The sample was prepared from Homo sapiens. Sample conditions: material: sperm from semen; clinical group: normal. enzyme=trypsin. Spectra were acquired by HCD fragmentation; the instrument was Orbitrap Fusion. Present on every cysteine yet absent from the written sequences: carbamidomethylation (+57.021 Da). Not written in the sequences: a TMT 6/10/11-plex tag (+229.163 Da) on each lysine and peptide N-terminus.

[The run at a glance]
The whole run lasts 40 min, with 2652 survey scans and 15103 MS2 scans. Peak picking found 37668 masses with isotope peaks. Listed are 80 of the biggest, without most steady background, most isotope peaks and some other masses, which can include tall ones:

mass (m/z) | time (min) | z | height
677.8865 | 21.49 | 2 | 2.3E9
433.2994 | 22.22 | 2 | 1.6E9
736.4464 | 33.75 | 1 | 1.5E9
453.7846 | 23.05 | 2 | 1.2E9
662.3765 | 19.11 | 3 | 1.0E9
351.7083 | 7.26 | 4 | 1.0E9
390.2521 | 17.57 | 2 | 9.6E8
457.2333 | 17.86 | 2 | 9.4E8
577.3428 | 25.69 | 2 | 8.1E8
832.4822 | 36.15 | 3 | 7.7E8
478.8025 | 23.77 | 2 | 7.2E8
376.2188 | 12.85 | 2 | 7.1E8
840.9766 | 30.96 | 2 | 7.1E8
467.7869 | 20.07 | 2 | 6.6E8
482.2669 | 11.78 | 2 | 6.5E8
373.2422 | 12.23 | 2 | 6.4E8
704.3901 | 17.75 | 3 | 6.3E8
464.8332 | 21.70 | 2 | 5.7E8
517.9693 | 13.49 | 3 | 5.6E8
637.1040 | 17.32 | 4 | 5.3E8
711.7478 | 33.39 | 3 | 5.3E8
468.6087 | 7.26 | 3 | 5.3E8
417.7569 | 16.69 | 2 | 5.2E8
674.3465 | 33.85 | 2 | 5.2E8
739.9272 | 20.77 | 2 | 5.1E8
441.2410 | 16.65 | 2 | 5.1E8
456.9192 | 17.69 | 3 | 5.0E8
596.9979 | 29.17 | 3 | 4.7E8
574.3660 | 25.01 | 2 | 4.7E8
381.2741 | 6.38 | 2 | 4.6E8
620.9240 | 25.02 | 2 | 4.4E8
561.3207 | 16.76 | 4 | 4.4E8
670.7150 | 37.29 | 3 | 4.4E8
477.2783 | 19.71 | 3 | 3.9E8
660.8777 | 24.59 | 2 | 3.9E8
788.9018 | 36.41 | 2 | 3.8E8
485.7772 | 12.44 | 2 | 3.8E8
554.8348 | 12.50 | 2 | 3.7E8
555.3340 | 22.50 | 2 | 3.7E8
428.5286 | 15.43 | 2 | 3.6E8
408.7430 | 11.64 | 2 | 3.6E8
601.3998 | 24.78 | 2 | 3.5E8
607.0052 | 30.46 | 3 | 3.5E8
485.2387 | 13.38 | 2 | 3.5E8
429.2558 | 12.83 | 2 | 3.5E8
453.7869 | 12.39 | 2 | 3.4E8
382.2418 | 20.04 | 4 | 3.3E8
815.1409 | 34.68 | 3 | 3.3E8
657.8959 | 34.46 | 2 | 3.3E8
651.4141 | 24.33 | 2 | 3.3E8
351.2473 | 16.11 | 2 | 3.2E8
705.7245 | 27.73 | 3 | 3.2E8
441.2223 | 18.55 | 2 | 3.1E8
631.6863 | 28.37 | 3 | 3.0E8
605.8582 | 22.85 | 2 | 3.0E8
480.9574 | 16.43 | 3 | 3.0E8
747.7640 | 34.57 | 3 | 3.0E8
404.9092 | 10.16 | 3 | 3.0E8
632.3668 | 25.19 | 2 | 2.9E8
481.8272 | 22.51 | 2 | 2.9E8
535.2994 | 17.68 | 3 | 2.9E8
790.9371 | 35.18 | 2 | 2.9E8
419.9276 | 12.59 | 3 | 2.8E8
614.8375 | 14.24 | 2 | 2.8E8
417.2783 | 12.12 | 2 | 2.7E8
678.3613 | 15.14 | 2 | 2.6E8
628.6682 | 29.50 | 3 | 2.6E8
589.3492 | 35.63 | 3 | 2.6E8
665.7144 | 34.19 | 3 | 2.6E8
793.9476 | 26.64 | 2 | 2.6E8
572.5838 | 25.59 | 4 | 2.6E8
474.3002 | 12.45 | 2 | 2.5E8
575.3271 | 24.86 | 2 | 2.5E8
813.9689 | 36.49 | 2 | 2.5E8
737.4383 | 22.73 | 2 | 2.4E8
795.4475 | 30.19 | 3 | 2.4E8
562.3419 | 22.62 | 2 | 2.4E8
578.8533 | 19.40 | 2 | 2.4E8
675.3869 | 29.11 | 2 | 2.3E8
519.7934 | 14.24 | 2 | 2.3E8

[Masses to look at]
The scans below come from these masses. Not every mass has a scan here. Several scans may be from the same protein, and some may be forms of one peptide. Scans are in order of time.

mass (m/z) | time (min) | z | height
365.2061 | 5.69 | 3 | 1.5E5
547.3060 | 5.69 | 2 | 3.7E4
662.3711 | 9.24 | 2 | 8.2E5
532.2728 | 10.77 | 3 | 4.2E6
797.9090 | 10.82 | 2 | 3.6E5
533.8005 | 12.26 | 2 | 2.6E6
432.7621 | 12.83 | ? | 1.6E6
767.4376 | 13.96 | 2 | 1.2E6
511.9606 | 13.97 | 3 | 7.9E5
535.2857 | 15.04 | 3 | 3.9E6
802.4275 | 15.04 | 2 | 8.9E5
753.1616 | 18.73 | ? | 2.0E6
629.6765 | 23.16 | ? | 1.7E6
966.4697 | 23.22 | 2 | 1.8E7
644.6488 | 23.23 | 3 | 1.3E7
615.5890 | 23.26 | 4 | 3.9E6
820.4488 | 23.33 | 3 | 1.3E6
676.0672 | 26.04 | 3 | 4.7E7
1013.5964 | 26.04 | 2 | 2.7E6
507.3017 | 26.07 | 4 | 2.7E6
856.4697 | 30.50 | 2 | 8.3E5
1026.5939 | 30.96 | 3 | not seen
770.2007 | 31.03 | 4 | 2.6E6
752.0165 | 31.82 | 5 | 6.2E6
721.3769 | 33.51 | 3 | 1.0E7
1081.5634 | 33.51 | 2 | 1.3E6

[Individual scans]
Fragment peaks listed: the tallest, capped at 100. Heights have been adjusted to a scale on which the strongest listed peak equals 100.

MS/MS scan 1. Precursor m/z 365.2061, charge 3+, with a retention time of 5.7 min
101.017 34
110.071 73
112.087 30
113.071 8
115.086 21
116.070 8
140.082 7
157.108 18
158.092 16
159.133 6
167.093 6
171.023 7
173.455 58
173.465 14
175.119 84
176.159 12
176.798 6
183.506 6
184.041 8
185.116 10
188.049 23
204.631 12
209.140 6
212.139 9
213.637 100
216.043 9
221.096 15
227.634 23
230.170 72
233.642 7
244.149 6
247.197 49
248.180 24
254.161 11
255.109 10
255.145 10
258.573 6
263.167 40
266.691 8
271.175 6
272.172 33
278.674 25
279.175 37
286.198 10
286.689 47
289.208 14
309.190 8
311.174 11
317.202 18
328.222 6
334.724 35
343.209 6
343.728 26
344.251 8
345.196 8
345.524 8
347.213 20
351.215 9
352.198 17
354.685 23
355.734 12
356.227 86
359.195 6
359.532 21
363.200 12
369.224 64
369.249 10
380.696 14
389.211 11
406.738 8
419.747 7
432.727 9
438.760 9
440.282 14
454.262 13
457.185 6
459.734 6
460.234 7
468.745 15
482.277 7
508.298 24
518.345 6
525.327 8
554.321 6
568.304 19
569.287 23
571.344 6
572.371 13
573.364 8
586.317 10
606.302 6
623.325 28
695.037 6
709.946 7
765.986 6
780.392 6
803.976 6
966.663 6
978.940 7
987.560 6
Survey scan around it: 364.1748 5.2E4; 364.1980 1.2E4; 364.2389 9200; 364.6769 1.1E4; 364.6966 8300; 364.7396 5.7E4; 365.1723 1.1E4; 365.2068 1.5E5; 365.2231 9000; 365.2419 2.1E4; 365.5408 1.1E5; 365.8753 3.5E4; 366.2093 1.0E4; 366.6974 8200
Rank 1: SHDRPPR 99%
Protein: Tight junction protein 1 (TJP1, Q07157)
Interpreted peaks: y1 = 175.119, immonium H = 110.071, cleaved tag = 230.170, y3 = 369.224, y4^2 = 263.167, y2 = 272.172, immonium R-17 = 112.087, y5-17 = 623.325, y4-17 = 508.298, b4-17^2 = 354.685, b2^2 = 227.634, b3 = 569.287, precursor-17^3 = 359.532, y1-18 = 157.108, b1 = 317.202, y3-17 = 352.198, y1-17 = 158.092, y6-17^2 = 380.696, a1 = 289.208, b2 = 454.262, b4^2 = 363.200, y2-18 = 254.161, y6^2 = 389.211, y3^2 = 185.116, y2-17 = 255.145, y3-18 = 351.215, y4 = 525.327

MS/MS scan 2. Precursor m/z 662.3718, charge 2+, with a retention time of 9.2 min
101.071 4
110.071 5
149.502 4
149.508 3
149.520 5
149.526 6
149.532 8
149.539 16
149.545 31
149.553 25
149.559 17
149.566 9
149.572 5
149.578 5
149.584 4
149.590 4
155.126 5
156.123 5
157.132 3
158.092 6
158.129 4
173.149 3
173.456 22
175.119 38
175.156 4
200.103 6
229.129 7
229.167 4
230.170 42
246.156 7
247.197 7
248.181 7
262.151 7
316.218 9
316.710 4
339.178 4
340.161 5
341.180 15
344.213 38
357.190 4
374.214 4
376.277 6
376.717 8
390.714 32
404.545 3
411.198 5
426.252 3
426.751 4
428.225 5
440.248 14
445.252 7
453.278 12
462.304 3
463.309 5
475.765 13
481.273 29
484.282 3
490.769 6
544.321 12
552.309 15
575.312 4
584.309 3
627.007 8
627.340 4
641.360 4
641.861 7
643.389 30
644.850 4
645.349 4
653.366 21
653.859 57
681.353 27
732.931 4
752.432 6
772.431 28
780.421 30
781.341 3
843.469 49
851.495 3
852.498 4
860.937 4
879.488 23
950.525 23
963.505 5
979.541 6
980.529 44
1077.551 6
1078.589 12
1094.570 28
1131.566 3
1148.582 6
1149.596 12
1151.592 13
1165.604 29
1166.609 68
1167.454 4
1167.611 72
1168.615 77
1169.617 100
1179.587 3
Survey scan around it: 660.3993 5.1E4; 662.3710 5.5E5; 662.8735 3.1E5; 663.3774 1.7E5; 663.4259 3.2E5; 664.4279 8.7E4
Rank 1: no reliable match

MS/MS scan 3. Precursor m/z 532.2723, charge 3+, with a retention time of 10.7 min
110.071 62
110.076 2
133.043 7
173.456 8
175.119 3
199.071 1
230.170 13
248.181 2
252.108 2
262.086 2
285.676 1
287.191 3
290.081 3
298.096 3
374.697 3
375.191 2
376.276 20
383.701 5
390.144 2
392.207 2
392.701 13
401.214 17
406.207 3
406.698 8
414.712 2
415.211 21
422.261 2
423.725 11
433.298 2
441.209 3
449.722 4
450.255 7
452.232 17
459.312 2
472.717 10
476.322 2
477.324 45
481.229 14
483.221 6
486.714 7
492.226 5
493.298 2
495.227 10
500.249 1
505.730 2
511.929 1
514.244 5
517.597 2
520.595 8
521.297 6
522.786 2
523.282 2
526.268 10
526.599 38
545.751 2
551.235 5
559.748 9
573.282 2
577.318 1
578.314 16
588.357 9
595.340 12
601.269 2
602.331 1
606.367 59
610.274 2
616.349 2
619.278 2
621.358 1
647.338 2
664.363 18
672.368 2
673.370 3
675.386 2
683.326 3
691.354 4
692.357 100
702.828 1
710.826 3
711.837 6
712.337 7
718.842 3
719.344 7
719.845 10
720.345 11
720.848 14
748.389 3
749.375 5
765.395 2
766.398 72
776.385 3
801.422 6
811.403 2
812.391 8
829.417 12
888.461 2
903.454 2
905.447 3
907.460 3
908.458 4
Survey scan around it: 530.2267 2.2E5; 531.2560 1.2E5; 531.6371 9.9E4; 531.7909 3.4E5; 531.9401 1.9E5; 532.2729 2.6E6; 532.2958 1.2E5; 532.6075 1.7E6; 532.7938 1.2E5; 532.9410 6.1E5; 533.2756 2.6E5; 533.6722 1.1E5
Rank 1: GYAGNHCETK 99%
Protein: Lactadherin (MFGE8, Q08431)
Interpreted peaks: b5 = 692.357, y4 = 766.398, immonium H = 110.071, y3 = 606.367, y2 = 477.324, precursor-17^3 = 526.599, b6^2 = 415.211, y1 = 376.276, a5 = 664.363, y5^2 = 452.232, b4 = 578.314, cleaved tag = 230.170, b6 = 829.417, b7^2 = 495.227, precursor-18^3 = 526.268, b8^2 = 559.748, y3-18 = 588.357, b6-17 = 812.391, b6-17^2 = 406.698, immonium C(cam) = 133.043, b2 = 450.255, b7-17^2 = 486.714, b3 = 521.297, a6 = 801.422, y4-17 = 749.375, b8-17^2 = 551.235, y4^2 = 383.701, b6-18^2 = 406.207, y4-18 = 748.389, y4-18^2 = 374.697, b1 = 287.191, int CE = 290.081, int HC = 298.096, b9^2 = 610.274, a2 = 422.261, y5 = 903.454, int CE-28 = 262.086, y8^2 = 573.282, b6-18 = 811.403, y2-18 = 459.312, b9-18^2 = 601.269, int NH = 252.108, a3 = 493.298, y4-17^2 = 375.191, y6-18^2 = 500.249

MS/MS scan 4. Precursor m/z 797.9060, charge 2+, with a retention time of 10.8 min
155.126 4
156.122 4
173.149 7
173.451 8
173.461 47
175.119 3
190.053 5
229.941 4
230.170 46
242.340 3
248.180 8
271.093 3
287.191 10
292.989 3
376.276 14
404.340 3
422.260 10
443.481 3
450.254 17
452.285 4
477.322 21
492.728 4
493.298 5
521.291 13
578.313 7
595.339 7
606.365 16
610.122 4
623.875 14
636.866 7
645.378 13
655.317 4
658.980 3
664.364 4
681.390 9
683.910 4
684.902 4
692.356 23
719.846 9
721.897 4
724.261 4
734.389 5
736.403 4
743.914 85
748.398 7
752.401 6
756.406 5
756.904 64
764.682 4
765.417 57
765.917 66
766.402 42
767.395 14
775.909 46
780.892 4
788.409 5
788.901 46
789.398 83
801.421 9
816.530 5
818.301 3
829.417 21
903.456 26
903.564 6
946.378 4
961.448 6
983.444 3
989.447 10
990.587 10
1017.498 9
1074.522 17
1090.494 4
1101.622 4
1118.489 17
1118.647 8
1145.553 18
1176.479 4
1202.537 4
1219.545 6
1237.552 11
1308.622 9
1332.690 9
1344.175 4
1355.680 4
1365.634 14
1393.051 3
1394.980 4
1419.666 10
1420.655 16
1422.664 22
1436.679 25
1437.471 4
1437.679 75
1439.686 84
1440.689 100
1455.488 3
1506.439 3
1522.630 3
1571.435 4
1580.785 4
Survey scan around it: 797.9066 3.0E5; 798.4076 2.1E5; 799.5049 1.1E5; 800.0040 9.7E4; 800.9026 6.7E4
The same neutral mass as scan 3, in a different charge state and at about the same time. Recurring here: that scan's b4, b5, b6, y1, y2, y3, y4 and y5.
Rank 1: GYAGNHCETK 99%
Protein: Lactadherin (MFGE8, Q08431)
Interpreted peaks: precursor-17^2 = 789.398, cleaved tag = 230.170, precursor-18^2 = 788.901, y4 = 766.402, y5 = 903.456, b5 = 692.356, y2 = 477.322, b6 = 829.417, y8 = 1145.553, y7 = 1074.522, b8 = 1118.489, b2 = 450.254, y3 = 606.365, y1 = 376.276, b3 = 521.291, b1 = 287.191, b7 = 989.447, a2 = 422.260, a6 = 801.421, y9 = 1308.622, y6 = 1017.498, b4 = 578.313, b9 = 1219.545, a7 = 961.448, a3 = 493.298, a8 = 1090.494, a5 = 664.364

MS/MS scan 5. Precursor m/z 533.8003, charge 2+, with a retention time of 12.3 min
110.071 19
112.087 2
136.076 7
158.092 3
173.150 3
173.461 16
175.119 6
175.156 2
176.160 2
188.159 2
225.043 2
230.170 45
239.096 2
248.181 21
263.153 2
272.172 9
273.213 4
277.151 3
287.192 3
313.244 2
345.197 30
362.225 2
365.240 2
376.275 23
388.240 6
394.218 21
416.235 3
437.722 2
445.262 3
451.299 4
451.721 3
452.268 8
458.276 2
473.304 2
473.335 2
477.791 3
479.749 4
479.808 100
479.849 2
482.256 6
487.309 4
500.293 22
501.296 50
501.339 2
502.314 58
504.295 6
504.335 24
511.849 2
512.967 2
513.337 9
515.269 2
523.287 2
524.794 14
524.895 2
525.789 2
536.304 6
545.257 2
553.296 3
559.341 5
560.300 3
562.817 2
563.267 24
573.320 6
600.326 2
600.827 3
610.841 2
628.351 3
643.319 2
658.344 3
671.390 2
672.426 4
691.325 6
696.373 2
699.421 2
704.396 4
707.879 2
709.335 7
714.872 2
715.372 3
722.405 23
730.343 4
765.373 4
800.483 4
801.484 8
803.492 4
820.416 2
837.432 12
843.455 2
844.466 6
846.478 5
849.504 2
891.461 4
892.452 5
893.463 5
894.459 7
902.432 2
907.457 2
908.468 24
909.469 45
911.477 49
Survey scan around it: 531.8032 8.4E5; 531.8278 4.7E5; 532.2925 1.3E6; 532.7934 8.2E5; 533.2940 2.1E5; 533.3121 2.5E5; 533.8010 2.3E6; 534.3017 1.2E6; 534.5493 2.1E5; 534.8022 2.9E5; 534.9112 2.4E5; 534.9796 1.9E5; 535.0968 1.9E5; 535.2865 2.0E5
Rank 1: not identified

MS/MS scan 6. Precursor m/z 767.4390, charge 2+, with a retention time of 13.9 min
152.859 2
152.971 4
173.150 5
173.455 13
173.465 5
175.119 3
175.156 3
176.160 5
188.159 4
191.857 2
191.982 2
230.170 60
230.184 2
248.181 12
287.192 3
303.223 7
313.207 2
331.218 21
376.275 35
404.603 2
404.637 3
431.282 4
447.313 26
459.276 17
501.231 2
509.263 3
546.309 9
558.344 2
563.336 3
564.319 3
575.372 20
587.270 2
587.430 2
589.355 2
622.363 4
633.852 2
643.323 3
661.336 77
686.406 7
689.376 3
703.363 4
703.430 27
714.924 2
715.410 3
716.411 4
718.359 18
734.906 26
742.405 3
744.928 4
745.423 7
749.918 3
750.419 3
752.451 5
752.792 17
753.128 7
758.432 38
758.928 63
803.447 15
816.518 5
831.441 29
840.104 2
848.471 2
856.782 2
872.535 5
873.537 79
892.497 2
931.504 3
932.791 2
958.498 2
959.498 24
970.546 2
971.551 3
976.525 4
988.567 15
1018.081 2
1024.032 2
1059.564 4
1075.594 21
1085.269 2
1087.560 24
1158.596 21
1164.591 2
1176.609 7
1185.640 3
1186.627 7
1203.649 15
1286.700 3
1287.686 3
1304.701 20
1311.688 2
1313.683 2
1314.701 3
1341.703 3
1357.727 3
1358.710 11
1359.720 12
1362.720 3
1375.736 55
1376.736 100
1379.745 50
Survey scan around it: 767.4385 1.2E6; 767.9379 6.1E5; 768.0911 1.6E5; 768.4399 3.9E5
Rank 1: TQSDGIQQAK 99%
Protein: Protein cereblon (CRBN, Q96SW2)
Interpreted peaks: y6 = 873.537, b4 = 661.336, precursor-17^2 = 758.928, cleaved tag = 230.170, precursor-18^2 = 758.432, y1 = 376.275, b6 = 831.441, y4 = 703.430, y2 = 447.313, b7 = 959.498, b8 = 1087.560, b1 = 331.218, y8 = 1075.594, b9 = 1158.596, y3 = 575.372, b5 = 718.359, b2 = 459.276, a6 = 803.447, y7 = 988.567, y9 = 1203.649, b3 = 546.309, y9-17 = 1186.627, y4-17 = 686.406, a1 = 303.223, y5 = 816.518, a8 = 1059.564, a2 = 431.282, a7 = 931.504, y9-18 = 1185.640, b4-18 = 643.323, y3-17 = 558.344, y7-18 = 970.546

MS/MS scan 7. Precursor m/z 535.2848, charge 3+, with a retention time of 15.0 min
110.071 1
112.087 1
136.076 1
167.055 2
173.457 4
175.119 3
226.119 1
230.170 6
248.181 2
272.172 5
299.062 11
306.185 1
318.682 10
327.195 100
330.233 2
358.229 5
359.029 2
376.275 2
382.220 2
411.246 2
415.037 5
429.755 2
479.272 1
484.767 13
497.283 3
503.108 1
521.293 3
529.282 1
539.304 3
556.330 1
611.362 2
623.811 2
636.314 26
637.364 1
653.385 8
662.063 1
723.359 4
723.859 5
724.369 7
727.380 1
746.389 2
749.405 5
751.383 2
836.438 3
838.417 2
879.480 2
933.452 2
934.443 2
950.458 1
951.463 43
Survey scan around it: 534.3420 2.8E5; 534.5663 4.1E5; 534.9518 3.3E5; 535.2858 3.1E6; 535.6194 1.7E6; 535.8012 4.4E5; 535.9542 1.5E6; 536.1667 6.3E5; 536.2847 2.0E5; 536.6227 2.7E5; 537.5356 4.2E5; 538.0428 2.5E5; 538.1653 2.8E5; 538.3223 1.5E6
Rank 1: QYDISDPQRPR 99%
Protein: Methanethiol oxidase (SELENBP1, Q13228)
Interpreted peaks: y5^2 = 327.195, b6 = 951.463, b3 = 636.314, y8^2 = 484.767, y5-17^2 = 318.682, y5 = 653.385, cleaved tag = 230.170, b1 = 358.229, b4 = 749.405, y2 = 272.172, y1 = 175.119, y4-17 = 539.304, b2 = 521.293, b5 = 836.438, y7-17 = 838.417, b6-18 = 933.452, b6-17 = 934.443, y3-17 = 411.246, y10^2 = 623.811, a1 = 330.233, y6-17 = 751.383, int PQR = 382.220, immonium Y = 136.076, precursor-18^3 = 529.282, int PQ = 226.119, immonium R-17 = 112.087, int PQRP = 479.272, y4 = 556.330

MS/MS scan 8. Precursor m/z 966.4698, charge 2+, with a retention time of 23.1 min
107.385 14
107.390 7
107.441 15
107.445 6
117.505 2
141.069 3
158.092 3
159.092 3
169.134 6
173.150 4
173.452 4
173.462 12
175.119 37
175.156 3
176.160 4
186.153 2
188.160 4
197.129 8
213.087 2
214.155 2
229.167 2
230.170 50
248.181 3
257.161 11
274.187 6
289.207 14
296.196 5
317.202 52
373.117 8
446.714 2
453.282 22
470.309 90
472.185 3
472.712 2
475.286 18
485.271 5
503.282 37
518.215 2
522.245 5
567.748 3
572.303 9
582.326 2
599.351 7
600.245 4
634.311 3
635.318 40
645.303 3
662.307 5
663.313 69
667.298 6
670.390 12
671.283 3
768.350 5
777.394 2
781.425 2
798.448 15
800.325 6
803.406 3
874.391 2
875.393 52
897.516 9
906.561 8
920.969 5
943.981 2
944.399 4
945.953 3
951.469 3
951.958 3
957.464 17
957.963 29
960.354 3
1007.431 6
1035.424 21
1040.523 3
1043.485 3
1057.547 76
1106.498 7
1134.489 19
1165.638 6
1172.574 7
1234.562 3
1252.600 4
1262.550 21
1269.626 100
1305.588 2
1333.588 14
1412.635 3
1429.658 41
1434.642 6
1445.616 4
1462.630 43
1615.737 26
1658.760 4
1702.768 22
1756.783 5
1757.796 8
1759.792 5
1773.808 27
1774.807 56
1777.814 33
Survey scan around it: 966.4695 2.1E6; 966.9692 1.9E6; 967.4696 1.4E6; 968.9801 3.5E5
Rank 1: SWCPDCVQAEPVVR 99%
Protein: Thioredoxin domain-containing protein 17 (TXNDC17, Q9BRA2)
Interpreted peaks: y11 = 1269.626, y4 = 470.309, y9 = 1057.547, b3 = 663.313, b1 = 317.202, b5 = 875.393, cleaved tag = 230.170, b10 = 1462.630, y12 = 1429.658, y11^2 = 635.318, y1 = 175.119, b2 = 503.282, precursor-17^2 = 957.963, y13 = 1615.737, y4-17 = 453.282, b8 = 1262.550, b6 = 1035.424, b7 = 1134.489, a2 = 475.286, precursor-18^2 = 957.464, y7 = 798.448, a1 = 289.207, b9 = 1333.588, y6 = 670.390, y2-17 = 257.161, y8 = 897.516, int PV = 197.129, int CPD = 373.117, y5 = 599.351, y10 = 1172.574, a7 = 1106.498, a6 = 1007.431, a10 = 1434.642, y2 = 274.187, int PV-28 = 169.134, b2-18 = 485.271, int PVV = 296.196, int PDCVQ = 600.245, b12 = 1658.760, b10-17 = 1445.616, y11-17 = 1252.600, a8 = 1234.562, y9-17 = 1040.523, int PDCV = 472.185, y1-17 = 158.092, y12-17 = 1412.635, immonium W = 159.092, b3-18 = 645.303, int PDCVQA = 671.283, int PD = 213.087, y7-17 = 781.425, y5-17 = 582.326, a9 = 1305.588

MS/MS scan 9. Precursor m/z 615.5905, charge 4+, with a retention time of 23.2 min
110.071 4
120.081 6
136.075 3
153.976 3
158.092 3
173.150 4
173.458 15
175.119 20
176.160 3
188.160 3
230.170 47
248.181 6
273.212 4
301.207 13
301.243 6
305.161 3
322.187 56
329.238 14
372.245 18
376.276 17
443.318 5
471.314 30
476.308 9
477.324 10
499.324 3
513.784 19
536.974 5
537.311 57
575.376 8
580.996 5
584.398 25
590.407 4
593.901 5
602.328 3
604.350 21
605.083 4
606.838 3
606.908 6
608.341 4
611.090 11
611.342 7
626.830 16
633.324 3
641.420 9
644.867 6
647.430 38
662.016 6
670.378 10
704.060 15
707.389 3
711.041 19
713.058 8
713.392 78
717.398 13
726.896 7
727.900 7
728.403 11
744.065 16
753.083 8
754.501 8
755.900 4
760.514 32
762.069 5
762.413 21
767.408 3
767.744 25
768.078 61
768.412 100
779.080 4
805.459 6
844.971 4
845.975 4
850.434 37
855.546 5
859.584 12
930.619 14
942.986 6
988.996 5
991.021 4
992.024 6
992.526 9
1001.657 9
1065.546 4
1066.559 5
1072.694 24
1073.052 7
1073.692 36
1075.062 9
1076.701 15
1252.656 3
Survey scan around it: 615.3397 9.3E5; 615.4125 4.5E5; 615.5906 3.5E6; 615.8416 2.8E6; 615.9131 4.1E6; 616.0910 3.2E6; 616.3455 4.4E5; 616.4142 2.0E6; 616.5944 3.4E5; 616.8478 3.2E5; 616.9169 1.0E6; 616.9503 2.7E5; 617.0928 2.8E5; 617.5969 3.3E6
Rank 1: VFVCDKPESMKEFR 99%
Protein: Calmin (CLMN, Q96JQ2)
Interpreted peaks: b12^3 = 713.392, y9^3 = 537.311, y2 = 322.187, cleaved tag = 230.170, b5 = 850.434, b6^2 = 604.350, b13^3 = 762.413, y1 = 175.119, y13^3 = 711.041, y6^2 = 513.784, y8^2 = 626.830, b1 = 329.238, b8^2 = 717.398, precursor-18^4 = 611.090, b11^3 = 670.378, y12^2 = 992.526, b2 = 476.308, b3 = 575.376, precursor-18^4 isotope = 611.342, a1 = 301.243, immonium F = 120.081, y9^2 = 805.459, y11^2 = 942.986, y12^3 = 662.016, y8 = 1252.656, y1-17 = 158.092, y2-17 = 305.161, int CDK = 633.324

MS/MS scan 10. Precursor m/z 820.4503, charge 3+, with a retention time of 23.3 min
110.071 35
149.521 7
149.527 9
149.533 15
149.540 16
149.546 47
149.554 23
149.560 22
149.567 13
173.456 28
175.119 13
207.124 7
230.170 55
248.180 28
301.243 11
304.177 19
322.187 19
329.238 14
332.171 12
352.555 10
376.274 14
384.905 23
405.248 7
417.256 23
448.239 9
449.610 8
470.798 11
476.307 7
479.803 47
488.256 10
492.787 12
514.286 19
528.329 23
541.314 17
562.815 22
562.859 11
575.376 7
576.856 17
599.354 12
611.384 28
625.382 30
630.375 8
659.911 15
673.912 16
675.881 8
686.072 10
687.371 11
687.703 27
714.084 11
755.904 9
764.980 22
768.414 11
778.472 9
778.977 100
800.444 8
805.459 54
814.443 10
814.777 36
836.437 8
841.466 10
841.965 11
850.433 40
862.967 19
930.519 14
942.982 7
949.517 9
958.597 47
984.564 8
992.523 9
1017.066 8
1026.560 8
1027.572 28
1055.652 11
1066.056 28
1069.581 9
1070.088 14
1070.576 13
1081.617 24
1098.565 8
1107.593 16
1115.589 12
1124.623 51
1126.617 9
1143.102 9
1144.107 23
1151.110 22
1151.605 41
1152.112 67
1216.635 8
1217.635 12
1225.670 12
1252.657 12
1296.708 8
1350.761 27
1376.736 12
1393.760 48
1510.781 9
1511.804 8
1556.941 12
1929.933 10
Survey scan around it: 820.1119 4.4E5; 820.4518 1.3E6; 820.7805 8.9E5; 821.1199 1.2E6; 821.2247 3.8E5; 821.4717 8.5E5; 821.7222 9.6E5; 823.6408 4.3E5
Same neutral mass as scan 9, at another charge and at about the same time. Recurring here: that scan's b3, b5, y1, y2, y8, y9^2, y11^2 and y12^2.
Rank 1: VFVCDKPESMKEFR 99%
Protein: Calmin (CLMN, Q96JQ2)
Interpreted peaks: cleaved tag = 230.170, y9^2 = 805.459, b5 = 850.433, precursor-17^3 = 814.777, y13^2 = 1066.056, y2-18 = 304.177, y10^2 = 862.967, y2 = 322.187, b1 = 329.238, b12^2 isotope = 1070.088, y1 = 175.119, y8 = 1252.657, a1 = 301.243, precursor-18^3 = 814.443, b12^2 = 1069.581, y12^2 = 992.523, y6 = 1026.560, b3 = 575.376, b2 = 476.307, y11^2 = 942.982

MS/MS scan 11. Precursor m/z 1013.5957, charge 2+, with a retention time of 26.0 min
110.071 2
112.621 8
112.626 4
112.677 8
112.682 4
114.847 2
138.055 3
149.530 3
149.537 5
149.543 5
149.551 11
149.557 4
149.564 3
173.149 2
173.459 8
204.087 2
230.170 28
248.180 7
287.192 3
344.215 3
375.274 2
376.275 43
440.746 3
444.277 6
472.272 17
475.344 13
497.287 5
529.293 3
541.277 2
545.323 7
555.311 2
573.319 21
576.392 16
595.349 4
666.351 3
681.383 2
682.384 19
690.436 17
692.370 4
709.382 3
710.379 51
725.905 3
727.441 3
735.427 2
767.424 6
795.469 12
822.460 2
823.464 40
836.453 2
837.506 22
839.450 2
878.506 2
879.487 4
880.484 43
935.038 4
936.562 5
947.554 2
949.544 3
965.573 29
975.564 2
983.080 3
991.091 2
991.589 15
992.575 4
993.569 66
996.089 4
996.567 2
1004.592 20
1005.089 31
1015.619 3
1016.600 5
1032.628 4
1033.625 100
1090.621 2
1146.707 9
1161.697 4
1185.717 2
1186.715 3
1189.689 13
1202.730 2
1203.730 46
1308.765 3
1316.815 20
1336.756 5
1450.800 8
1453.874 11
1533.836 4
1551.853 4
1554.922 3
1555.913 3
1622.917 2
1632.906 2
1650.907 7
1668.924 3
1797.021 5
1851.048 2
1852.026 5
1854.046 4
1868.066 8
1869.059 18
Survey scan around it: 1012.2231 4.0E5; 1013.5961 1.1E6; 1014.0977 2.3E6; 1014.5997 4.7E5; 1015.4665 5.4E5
Rank 1: GGQTHLGLPVFNTVK 99%
Protein: Succinate--CoA ligase [ADP/GDP-forming] subunit alpha, mitochondrial (SUCLG1, P53597)
Interpreted peaks: y7 = 1033.625, b8 = 993.569, b5 = 710.379, y9 = 1203.730, b7 = 880.484, y1 = 376.275, b6 = 823.464, precursor-17^2 = 1005.089, a8 = 965.573, cleaved tag = 230.170, y5 = 837.506, b4 = 573.319, y10 = 1316.815, precursor-18^2 = 1004.592, a5 = 682.384, y4 = 690.436, b3 = 472.272, y3 = 576.392, y2 = 475.344, b10 = 1189.689, a6 = 795.469, y11 = 1453.874, y8 = 1146.707, b12 = 1450.800, a4 = 545.323, b14 = 1650.907, b13-18^2 = 767.424, a3 = 444.277, b8^2 = 497.287, y7-17 = 1016.600, b11 = 1336.756, a10 = 1161.697, b5-18 = 692.370, b13 = 1551.853, b13-18 = 1533.836, b10^2 = 595.349, y12 isotope = 1555.913, y9-17 = 1186.715, y7-18 = 1015.619, b2 = 344.215, y12 = 1554.922, b12^2 = 725.905, b1 = 287.192, b7^2 = 440.746, y11^2 = 727.441, a11 = 1308.765, b9 = 1090.621, y9-18 = 1185.717, b4-18 = 555.311, b14-18 = 1632.906, a14 = 1622.917, immonium H = 110.071, b8-18 = 975.564

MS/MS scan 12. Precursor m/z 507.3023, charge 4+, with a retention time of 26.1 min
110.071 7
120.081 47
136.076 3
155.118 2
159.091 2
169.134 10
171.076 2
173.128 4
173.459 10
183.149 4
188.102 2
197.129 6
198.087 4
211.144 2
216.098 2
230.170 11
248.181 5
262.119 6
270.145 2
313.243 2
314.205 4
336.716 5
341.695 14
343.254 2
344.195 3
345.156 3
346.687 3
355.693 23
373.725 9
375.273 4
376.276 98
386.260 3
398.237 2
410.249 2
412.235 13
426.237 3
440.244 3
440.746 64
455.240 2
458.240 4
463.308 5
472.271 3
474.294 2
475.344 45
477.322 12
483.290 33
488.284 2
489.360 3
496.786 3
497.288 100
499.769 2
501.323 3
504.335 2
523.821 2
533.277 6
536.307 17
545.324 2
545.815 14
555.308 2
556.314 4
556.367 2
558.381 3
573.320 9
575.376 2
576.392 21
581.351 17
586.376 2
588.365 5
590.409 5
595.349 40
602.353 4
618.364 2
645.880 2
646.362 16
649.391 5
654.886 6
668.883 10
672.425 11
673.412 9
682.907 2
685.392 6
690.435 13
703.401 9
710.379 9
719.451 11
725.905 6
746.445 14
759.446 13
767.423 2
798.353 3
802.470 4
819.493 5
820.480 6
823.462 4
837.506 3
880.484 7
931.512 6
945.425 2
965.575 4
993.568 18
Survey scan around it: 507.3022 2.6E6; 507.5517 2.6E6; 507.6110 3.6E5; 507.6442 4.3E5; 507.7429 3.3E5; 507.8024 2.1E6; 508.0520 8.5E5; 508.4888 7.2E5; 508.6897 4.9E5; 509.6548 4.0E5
Same neutral mass as scan 11, in a different charge state and at about the same time. Recurring here: scan 11's b8^2, b10^2, b12^2, y1, y2, y3, y4 and y5.
Rank 1: GGQTHLGLPVFNTVK 99%
Protein: Succinate--CoA ligase [ADP/GDP-forming] subunit alpha, mitochondrial (SUCLG1, P53597)
Interpreted peaks: b8^2 = 497.288, y1 = 376.276, b7^2 = 440.746, immonium F = 120.081, y2 = 475.344, b10^2 = 595.349, b5^2 = 355.693, y3 = 576.392, b8 = 993.568, b9^2 = 545.815, b6^2 = 412.235, y4 = 690.435, cleaved tag = 230.170, y4-18 = 672.425, b11^2 = 668.883, int PV-28 = 169.134, y4-17 = 673.412, b5 = 710.379, b4 = 573.320, immonium H = 110.071, b7 = 880.484, int PV = 197.129, b12^2 = 725.905, int FN = 262.119, y5-17 = 820.480, y5-18 = 819.493, y4-18^2 = 336.716, a8 = 965.575, int LP-28 = 183.149, b6 = 823.462, int PVFN = 458.240, int NT-18 = 198.087, y3-18 = 558.381, y5 = 837.506, int PVF = 344.195, b3 = 472.271, b5-18^2 = 346.687, b8-18^2 = 488.284, b13-18^2 = 767.423, int NT-28 = 188.102, a4 = 545.324, int LP = 211.144, int NT = 216.098, b4-18 = 555.308, y5-18^2 = 410.249
Probably co-isolated: IMQTVEITK, charge 3, m/z 507.64; its peaks: b2 = 474.294, y2 = 477.322, y3 = 590.409, b3 = 602.353, b4 = 703.401, y4 = 719.451, b5 = 802.470, b6 = 931.512

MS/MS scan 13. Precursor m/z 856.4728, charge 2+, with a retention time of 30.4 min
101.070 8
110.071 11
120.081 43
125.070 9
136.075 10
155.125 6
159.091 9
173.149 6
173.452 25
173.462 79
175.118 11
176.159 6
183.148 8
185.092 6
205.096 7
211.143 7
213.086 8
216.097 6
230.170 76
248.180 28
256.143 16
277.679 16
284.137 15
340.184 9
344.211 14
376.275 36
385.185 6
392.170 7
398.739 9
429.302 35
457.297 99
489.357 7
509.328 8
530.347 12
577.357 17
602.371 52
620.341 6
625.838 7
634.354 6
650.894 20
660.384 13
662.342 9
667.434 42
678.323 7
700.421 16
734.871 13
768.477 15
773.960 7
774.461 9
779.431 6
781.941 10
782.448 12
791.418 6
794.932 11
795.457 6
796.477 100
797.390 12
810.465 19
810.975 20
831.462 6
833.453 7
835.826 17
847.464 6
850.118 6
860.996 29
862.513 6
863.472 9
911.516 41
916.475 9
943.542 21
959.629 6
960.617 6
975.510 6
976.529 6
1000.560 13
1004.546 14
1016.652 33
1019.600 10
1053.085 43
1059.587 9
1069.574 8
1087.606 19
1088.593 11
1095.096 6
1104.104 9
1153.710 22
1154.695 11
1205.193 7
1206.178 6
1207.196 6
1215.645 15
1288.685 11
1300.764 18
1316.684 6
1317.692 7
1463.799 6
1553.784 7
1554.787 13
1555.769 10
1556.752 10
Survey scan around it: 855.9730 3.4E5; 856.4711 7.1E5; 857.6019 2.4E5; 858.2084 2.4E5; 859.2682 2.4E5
Rank 1: unassigned

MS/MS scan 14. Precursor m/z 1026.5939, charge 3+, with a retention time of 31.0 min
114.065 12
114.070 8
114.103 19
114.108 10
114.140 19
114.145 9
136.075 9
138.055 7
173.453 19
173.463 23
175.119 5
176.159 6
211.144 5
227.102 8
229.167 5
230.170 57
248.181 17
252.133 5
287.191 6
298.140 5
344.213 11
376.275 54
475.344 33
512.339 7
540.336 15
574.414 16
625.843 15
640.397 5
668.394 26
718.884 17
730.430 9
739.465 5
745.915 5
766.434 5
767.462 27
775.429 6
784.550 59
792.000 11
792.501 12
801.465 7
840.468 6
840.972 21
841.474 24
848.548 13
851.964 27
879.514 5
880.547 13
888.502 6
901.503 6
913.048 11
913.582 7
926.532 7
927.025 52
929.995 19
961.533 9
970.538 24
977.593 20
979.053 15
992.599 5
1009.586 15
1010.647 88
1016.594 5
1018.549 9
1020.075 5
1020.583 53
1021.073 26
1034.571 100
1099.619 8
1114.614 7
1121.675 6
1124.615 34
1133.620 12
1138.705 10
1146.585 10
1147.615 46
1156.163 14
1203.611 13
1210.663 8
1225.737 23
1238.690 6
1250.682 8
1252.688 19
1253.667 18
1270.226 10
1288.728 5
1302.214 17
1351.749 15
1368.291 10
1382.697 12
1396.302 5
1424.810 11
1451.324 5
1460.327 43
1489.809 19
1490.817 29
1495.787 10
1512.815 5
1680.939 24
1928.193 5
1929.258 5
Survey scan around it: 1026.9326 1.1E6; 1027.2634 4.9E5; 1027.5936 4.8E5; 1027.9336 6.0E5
Rank 1: GGPVQVLEDEELKSQPEPLVVK 99%
Protein: Methanethiol oxidase (SELENBP1, Q13228)
Interpreted peaks: b15^2 = 1034.571, y7 = 1010.647, y5 = 784.550, cleaved tag = 230.170, y1 = 376.275, precursor-18^3 = 1020.583, b13^2 = 927.025, b17^2 = 1147.615, b9 = 1124.615, y2 = 475.344, b6 = 767.462, b5 = 668.394, b14^2 = 970.538, y9 = 1225.737, y13^2 = 977.593, b19^2 = 1252.688, b10 = 1253.667, b20^2 = 1302.214, y3 = 574.414, b8 = 1009.586, b4 = 540.336, b21^2 = 1351.749, y16^2 = 1156.163, b7 = 880.547, y11^2 = 848.548, b11 = 1382.697, y10^2 isotope = 792.501, b2 = 344.213, y10^2 = 792.000, b12 = 1495.787, y8 = 1138.705, b14-18^2 = 961.533, int PE = 227.102, y15^2 = 1099.619, a4 = 512.339, y8-17 = 1121.675, b1 = 287.191, a6 = 739.465, y21^2 = 1396.302, a5 = 640.397, int PL = 211.144

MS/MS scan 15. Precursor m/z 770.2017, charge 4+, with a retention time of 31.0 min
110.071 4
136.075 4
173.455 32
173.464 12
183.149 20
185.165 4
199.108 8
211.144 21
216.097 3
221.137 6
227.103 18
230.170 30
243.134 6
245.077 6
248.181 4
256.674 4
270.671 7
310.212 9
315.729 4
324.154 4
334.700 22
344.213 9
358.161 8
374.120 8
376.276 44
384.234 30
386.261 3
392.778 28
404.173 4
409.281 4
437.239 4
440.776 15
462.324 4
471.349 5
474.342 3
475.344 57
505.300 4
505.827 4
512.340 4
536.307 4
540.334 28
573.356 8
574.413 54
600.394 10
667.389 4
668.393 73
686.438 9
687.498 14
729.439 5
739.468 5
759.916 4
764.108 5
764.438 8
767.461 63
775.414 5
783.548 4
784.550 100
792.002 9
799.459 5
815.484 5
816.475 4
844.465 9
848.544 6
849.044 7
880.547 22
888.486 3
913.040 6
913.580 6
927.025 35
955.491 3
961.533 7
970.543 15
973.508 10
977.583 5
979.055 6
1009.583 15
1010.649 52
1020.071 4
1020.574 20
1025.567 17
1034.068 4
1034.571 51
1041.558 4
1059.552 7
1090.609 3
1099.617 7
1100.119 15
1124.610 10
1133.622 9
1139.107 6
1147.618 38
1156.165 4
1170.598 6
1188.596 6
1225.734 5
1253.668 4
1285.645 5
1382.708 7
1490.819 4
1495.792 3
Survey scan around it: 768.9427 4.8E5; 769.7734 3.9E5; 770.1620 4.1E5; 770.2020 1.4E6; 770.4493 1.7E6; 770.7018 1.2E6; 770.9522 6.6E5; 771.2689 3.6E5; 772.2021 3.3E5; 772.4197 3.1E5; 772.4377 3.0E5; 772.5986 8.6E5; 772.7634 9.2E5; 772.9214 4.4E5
The same neutral mass as scan 14, in a different charge state and at about the same time. The peaks in common include that scan's y5, y7, y9, y10^2, y11^2, y13^2, y15^2 and y16^2.
Rank 1: GGPVQVLEDEELKSQPEPLVVK 99%
Protein: Methanethiol oxidase (SELENBP1, Q13228)
Interpreted peaks: y5 = 784.550, b5 = 668.393, b6 = 767.461, y2 = 475.344, y3 = 574.413, y7 = 1010.649, b15^2 = 1034.571, y1 = 376.276, b17^2 = 1147.618, b13^2 = 927.025, cleaved tag = 230.170, b4 = 540.334, y5^2 = 392.778, b7 = 880.547, int PL = 211.144, int PL-28 = 183.149, int PE = 227.103, b15-18^2 = 1025.567, b14^2 = 970.543, b8 = 1009.583, y15^2 isotope = 1100.119, y4 = 687.498, b9 = 1124.610, int ELK = 600.394, int LKSQ = 686.438, y10^2 = 792.002, int PLV = 310.212, b2 = 344.213, int PE-28 = 199.108, int EDE = 374.120, int LED = 358.161, int KSQ = 573.356, b14-18^2 = 961.533, y15^2 = 1099.617, b11 = 1382.708, y11^2 isotope = 849.044, int LE = 243.134, y11^2 = 848.544, b17-17^2 = 1139.107, int ED = 245.077, y9 = 1225.734, int LK = 471.349, y13^2 = 977.583, int EELK = 729.439, a6 = 739.468, int PEP = 324.154, y16^2 = 1156.165, y7^2 = 505.827, int PEPL = 437.239, b10 = 1253.668, a4 = 512.340, int PLVV = 409.281, int PEPLV = 536.307, int SQ = 216.097, b12 = 1495.792, y15-18^2 = 1090.609

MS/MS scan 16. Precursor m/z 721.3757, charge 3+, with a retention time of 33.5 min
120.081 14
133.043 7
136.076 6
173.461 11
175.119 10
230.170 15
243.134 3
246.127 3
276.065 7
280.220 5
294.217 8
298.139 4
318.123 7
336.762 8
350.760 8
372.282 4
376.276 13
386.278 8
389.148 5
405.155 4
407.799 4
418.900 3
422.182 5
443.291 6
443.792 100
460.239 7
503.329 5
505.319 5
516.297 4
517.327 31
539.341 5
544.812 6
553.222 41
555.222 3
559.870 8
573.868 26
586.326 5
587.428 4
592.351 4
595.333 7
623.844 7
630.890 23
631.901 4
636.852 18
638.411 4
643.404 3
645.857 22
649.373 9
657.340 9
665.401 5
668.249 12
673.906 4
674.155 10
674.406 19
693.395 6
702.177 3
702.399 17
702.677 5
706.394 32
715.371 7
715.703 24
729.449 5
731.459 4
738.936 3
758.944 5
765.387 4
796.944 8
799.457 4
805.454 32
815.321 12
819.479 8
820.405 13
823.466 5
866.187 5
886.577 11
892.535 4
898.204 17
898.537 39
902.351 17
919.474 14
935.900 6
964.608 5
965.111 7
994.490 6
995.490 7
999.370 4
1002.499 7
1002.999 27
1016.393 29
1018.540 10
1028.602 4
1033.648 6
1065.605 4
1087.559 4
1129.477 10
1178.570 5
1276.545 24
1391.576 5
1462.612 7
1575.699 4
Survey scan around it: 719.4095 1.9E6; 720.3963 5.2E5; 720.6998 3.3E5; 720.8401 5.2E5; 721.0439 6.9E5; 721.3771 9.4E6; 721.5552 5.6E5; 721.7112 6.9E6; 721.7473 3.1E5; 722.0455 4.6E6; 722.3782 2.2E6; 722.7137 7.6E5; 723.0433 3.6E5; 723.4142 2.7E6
Rank 1: KIADFLNSFDMSCR 99%
Protein: Protein BRICK1 (BRK1, Q8WUW1)
Interpreted peaks: b4^2 = 443.792, y4 = 553.222, b10^2 = 805.454, b5^2 = 517.327, y8 = 1016.393, b6^2 = 573.868, precursor-17^3 = 715.703, y10 = 1276.545, b7^2 = 630.890, b8^2 = 674.406, y7 = 902.351, cleaved tag = 230.170, immonium F = 120.081, y5 = 668.249, y6 = 815.321, b4 = 886.577, y9 = 1129.477, y1 = 175.119, b1^2 = 294.217, b2^2 = 350.760, b3^2 = 386.278, b10-17^2 = 796.944, y2-17 = 318.123, immonium C(cam) = 133.043, precursor-18^3 = 715.371, y12 = 1462.612, b5 = 1033.648, b8-18^2 = 665.401, y11 = 1391.576, y3 = 422.182, y8-17 = 999.370, b1 = 587.428, y13 = 1575.699, y3-17 = 405.155, b9-18^2 = 738.936

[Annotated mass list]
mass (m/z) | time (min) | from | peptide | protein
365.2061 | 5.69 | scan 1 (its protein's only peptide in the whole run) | SHDRPPR | TJP1 (rests on one peptide)
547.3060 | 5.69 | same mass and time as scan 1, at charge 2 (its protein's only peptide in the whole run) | SHDRPPR | TJP1 (rests on one peptide)
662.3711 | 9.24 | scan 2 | unknown | -
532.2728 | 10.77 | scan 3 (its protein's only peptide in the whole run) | GYAGNHCETK | MFGE8 (rests on one peptide)
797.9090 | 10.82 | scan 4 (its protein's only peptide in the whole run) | GYAGNHCETK | MFGE8 (rests on one peptide)
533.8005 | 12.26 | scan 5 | unknown | -
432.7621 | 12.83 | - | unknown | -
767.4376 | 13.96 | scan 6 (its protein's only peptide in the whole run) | TQSDGIQQAK | CRBN (rests on one peptide)
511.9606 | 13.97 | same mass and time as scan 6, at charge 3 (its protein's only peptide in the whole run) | TQSDGIQQAK | CRBN (rests on one peptide)
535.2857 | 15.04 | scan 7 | QYDISDPQRPR | SELENBP1
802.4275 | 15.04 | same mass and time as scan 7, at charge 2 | QYDISDPQRPR | SELENBP1
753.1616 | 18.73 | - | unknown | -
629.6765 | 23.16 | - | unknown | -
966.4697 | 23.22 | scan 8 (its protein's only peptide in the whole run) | SWCPDCVQAEPVVR | TXNDC17 (rests on one peptide)
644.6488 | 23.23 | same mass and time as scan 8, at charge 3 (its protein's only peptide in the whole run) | SWCPDCVQAEPVVR | TXNDC17 (rests on one peptide)
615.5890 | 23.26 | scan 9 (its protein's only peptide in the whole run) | VFVCDKPESMKEFR | CLMN (rests on one peptide)
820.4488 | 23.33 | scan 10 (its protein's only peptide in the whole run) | VFVCDKPESMKEFR | CLMN (rests on one peptide)
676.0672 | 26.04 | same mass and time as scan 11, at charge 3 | GGQTHLGLPVFNTVK | SUCLG1
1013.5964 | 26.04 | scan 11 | GGQTHLGLPVFNTVK | SUCLG1
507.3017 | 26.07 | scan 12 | GGQTHLGLPVFNTVK | SUCLG1
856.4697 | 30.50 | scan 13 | unknown | -
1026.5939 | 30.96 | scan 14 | GGPVQVLEDEELKSQPEPLVVK | SELENBP1
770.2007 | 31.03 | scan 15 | GGPVQVLEDEELKSQPEPLVVK | SELENBP1
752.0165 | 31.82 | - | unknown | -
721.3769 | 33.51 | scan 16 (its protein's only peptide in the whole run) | KIADFLNSFDMSCR | BRK1 (rests on one peptide)
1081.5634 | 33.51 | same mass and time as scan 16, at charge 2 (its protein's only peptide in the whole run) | KIADFLNSFDMSCR | BRK1 (rests on one peptide)

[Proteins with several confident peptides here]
- Scans 7, 14 and 15: 2 peptides of Methanethiol oxidase (SELENBP1, Q13228). These scans cover residues 334-344 and 358-379 of its 472 residues.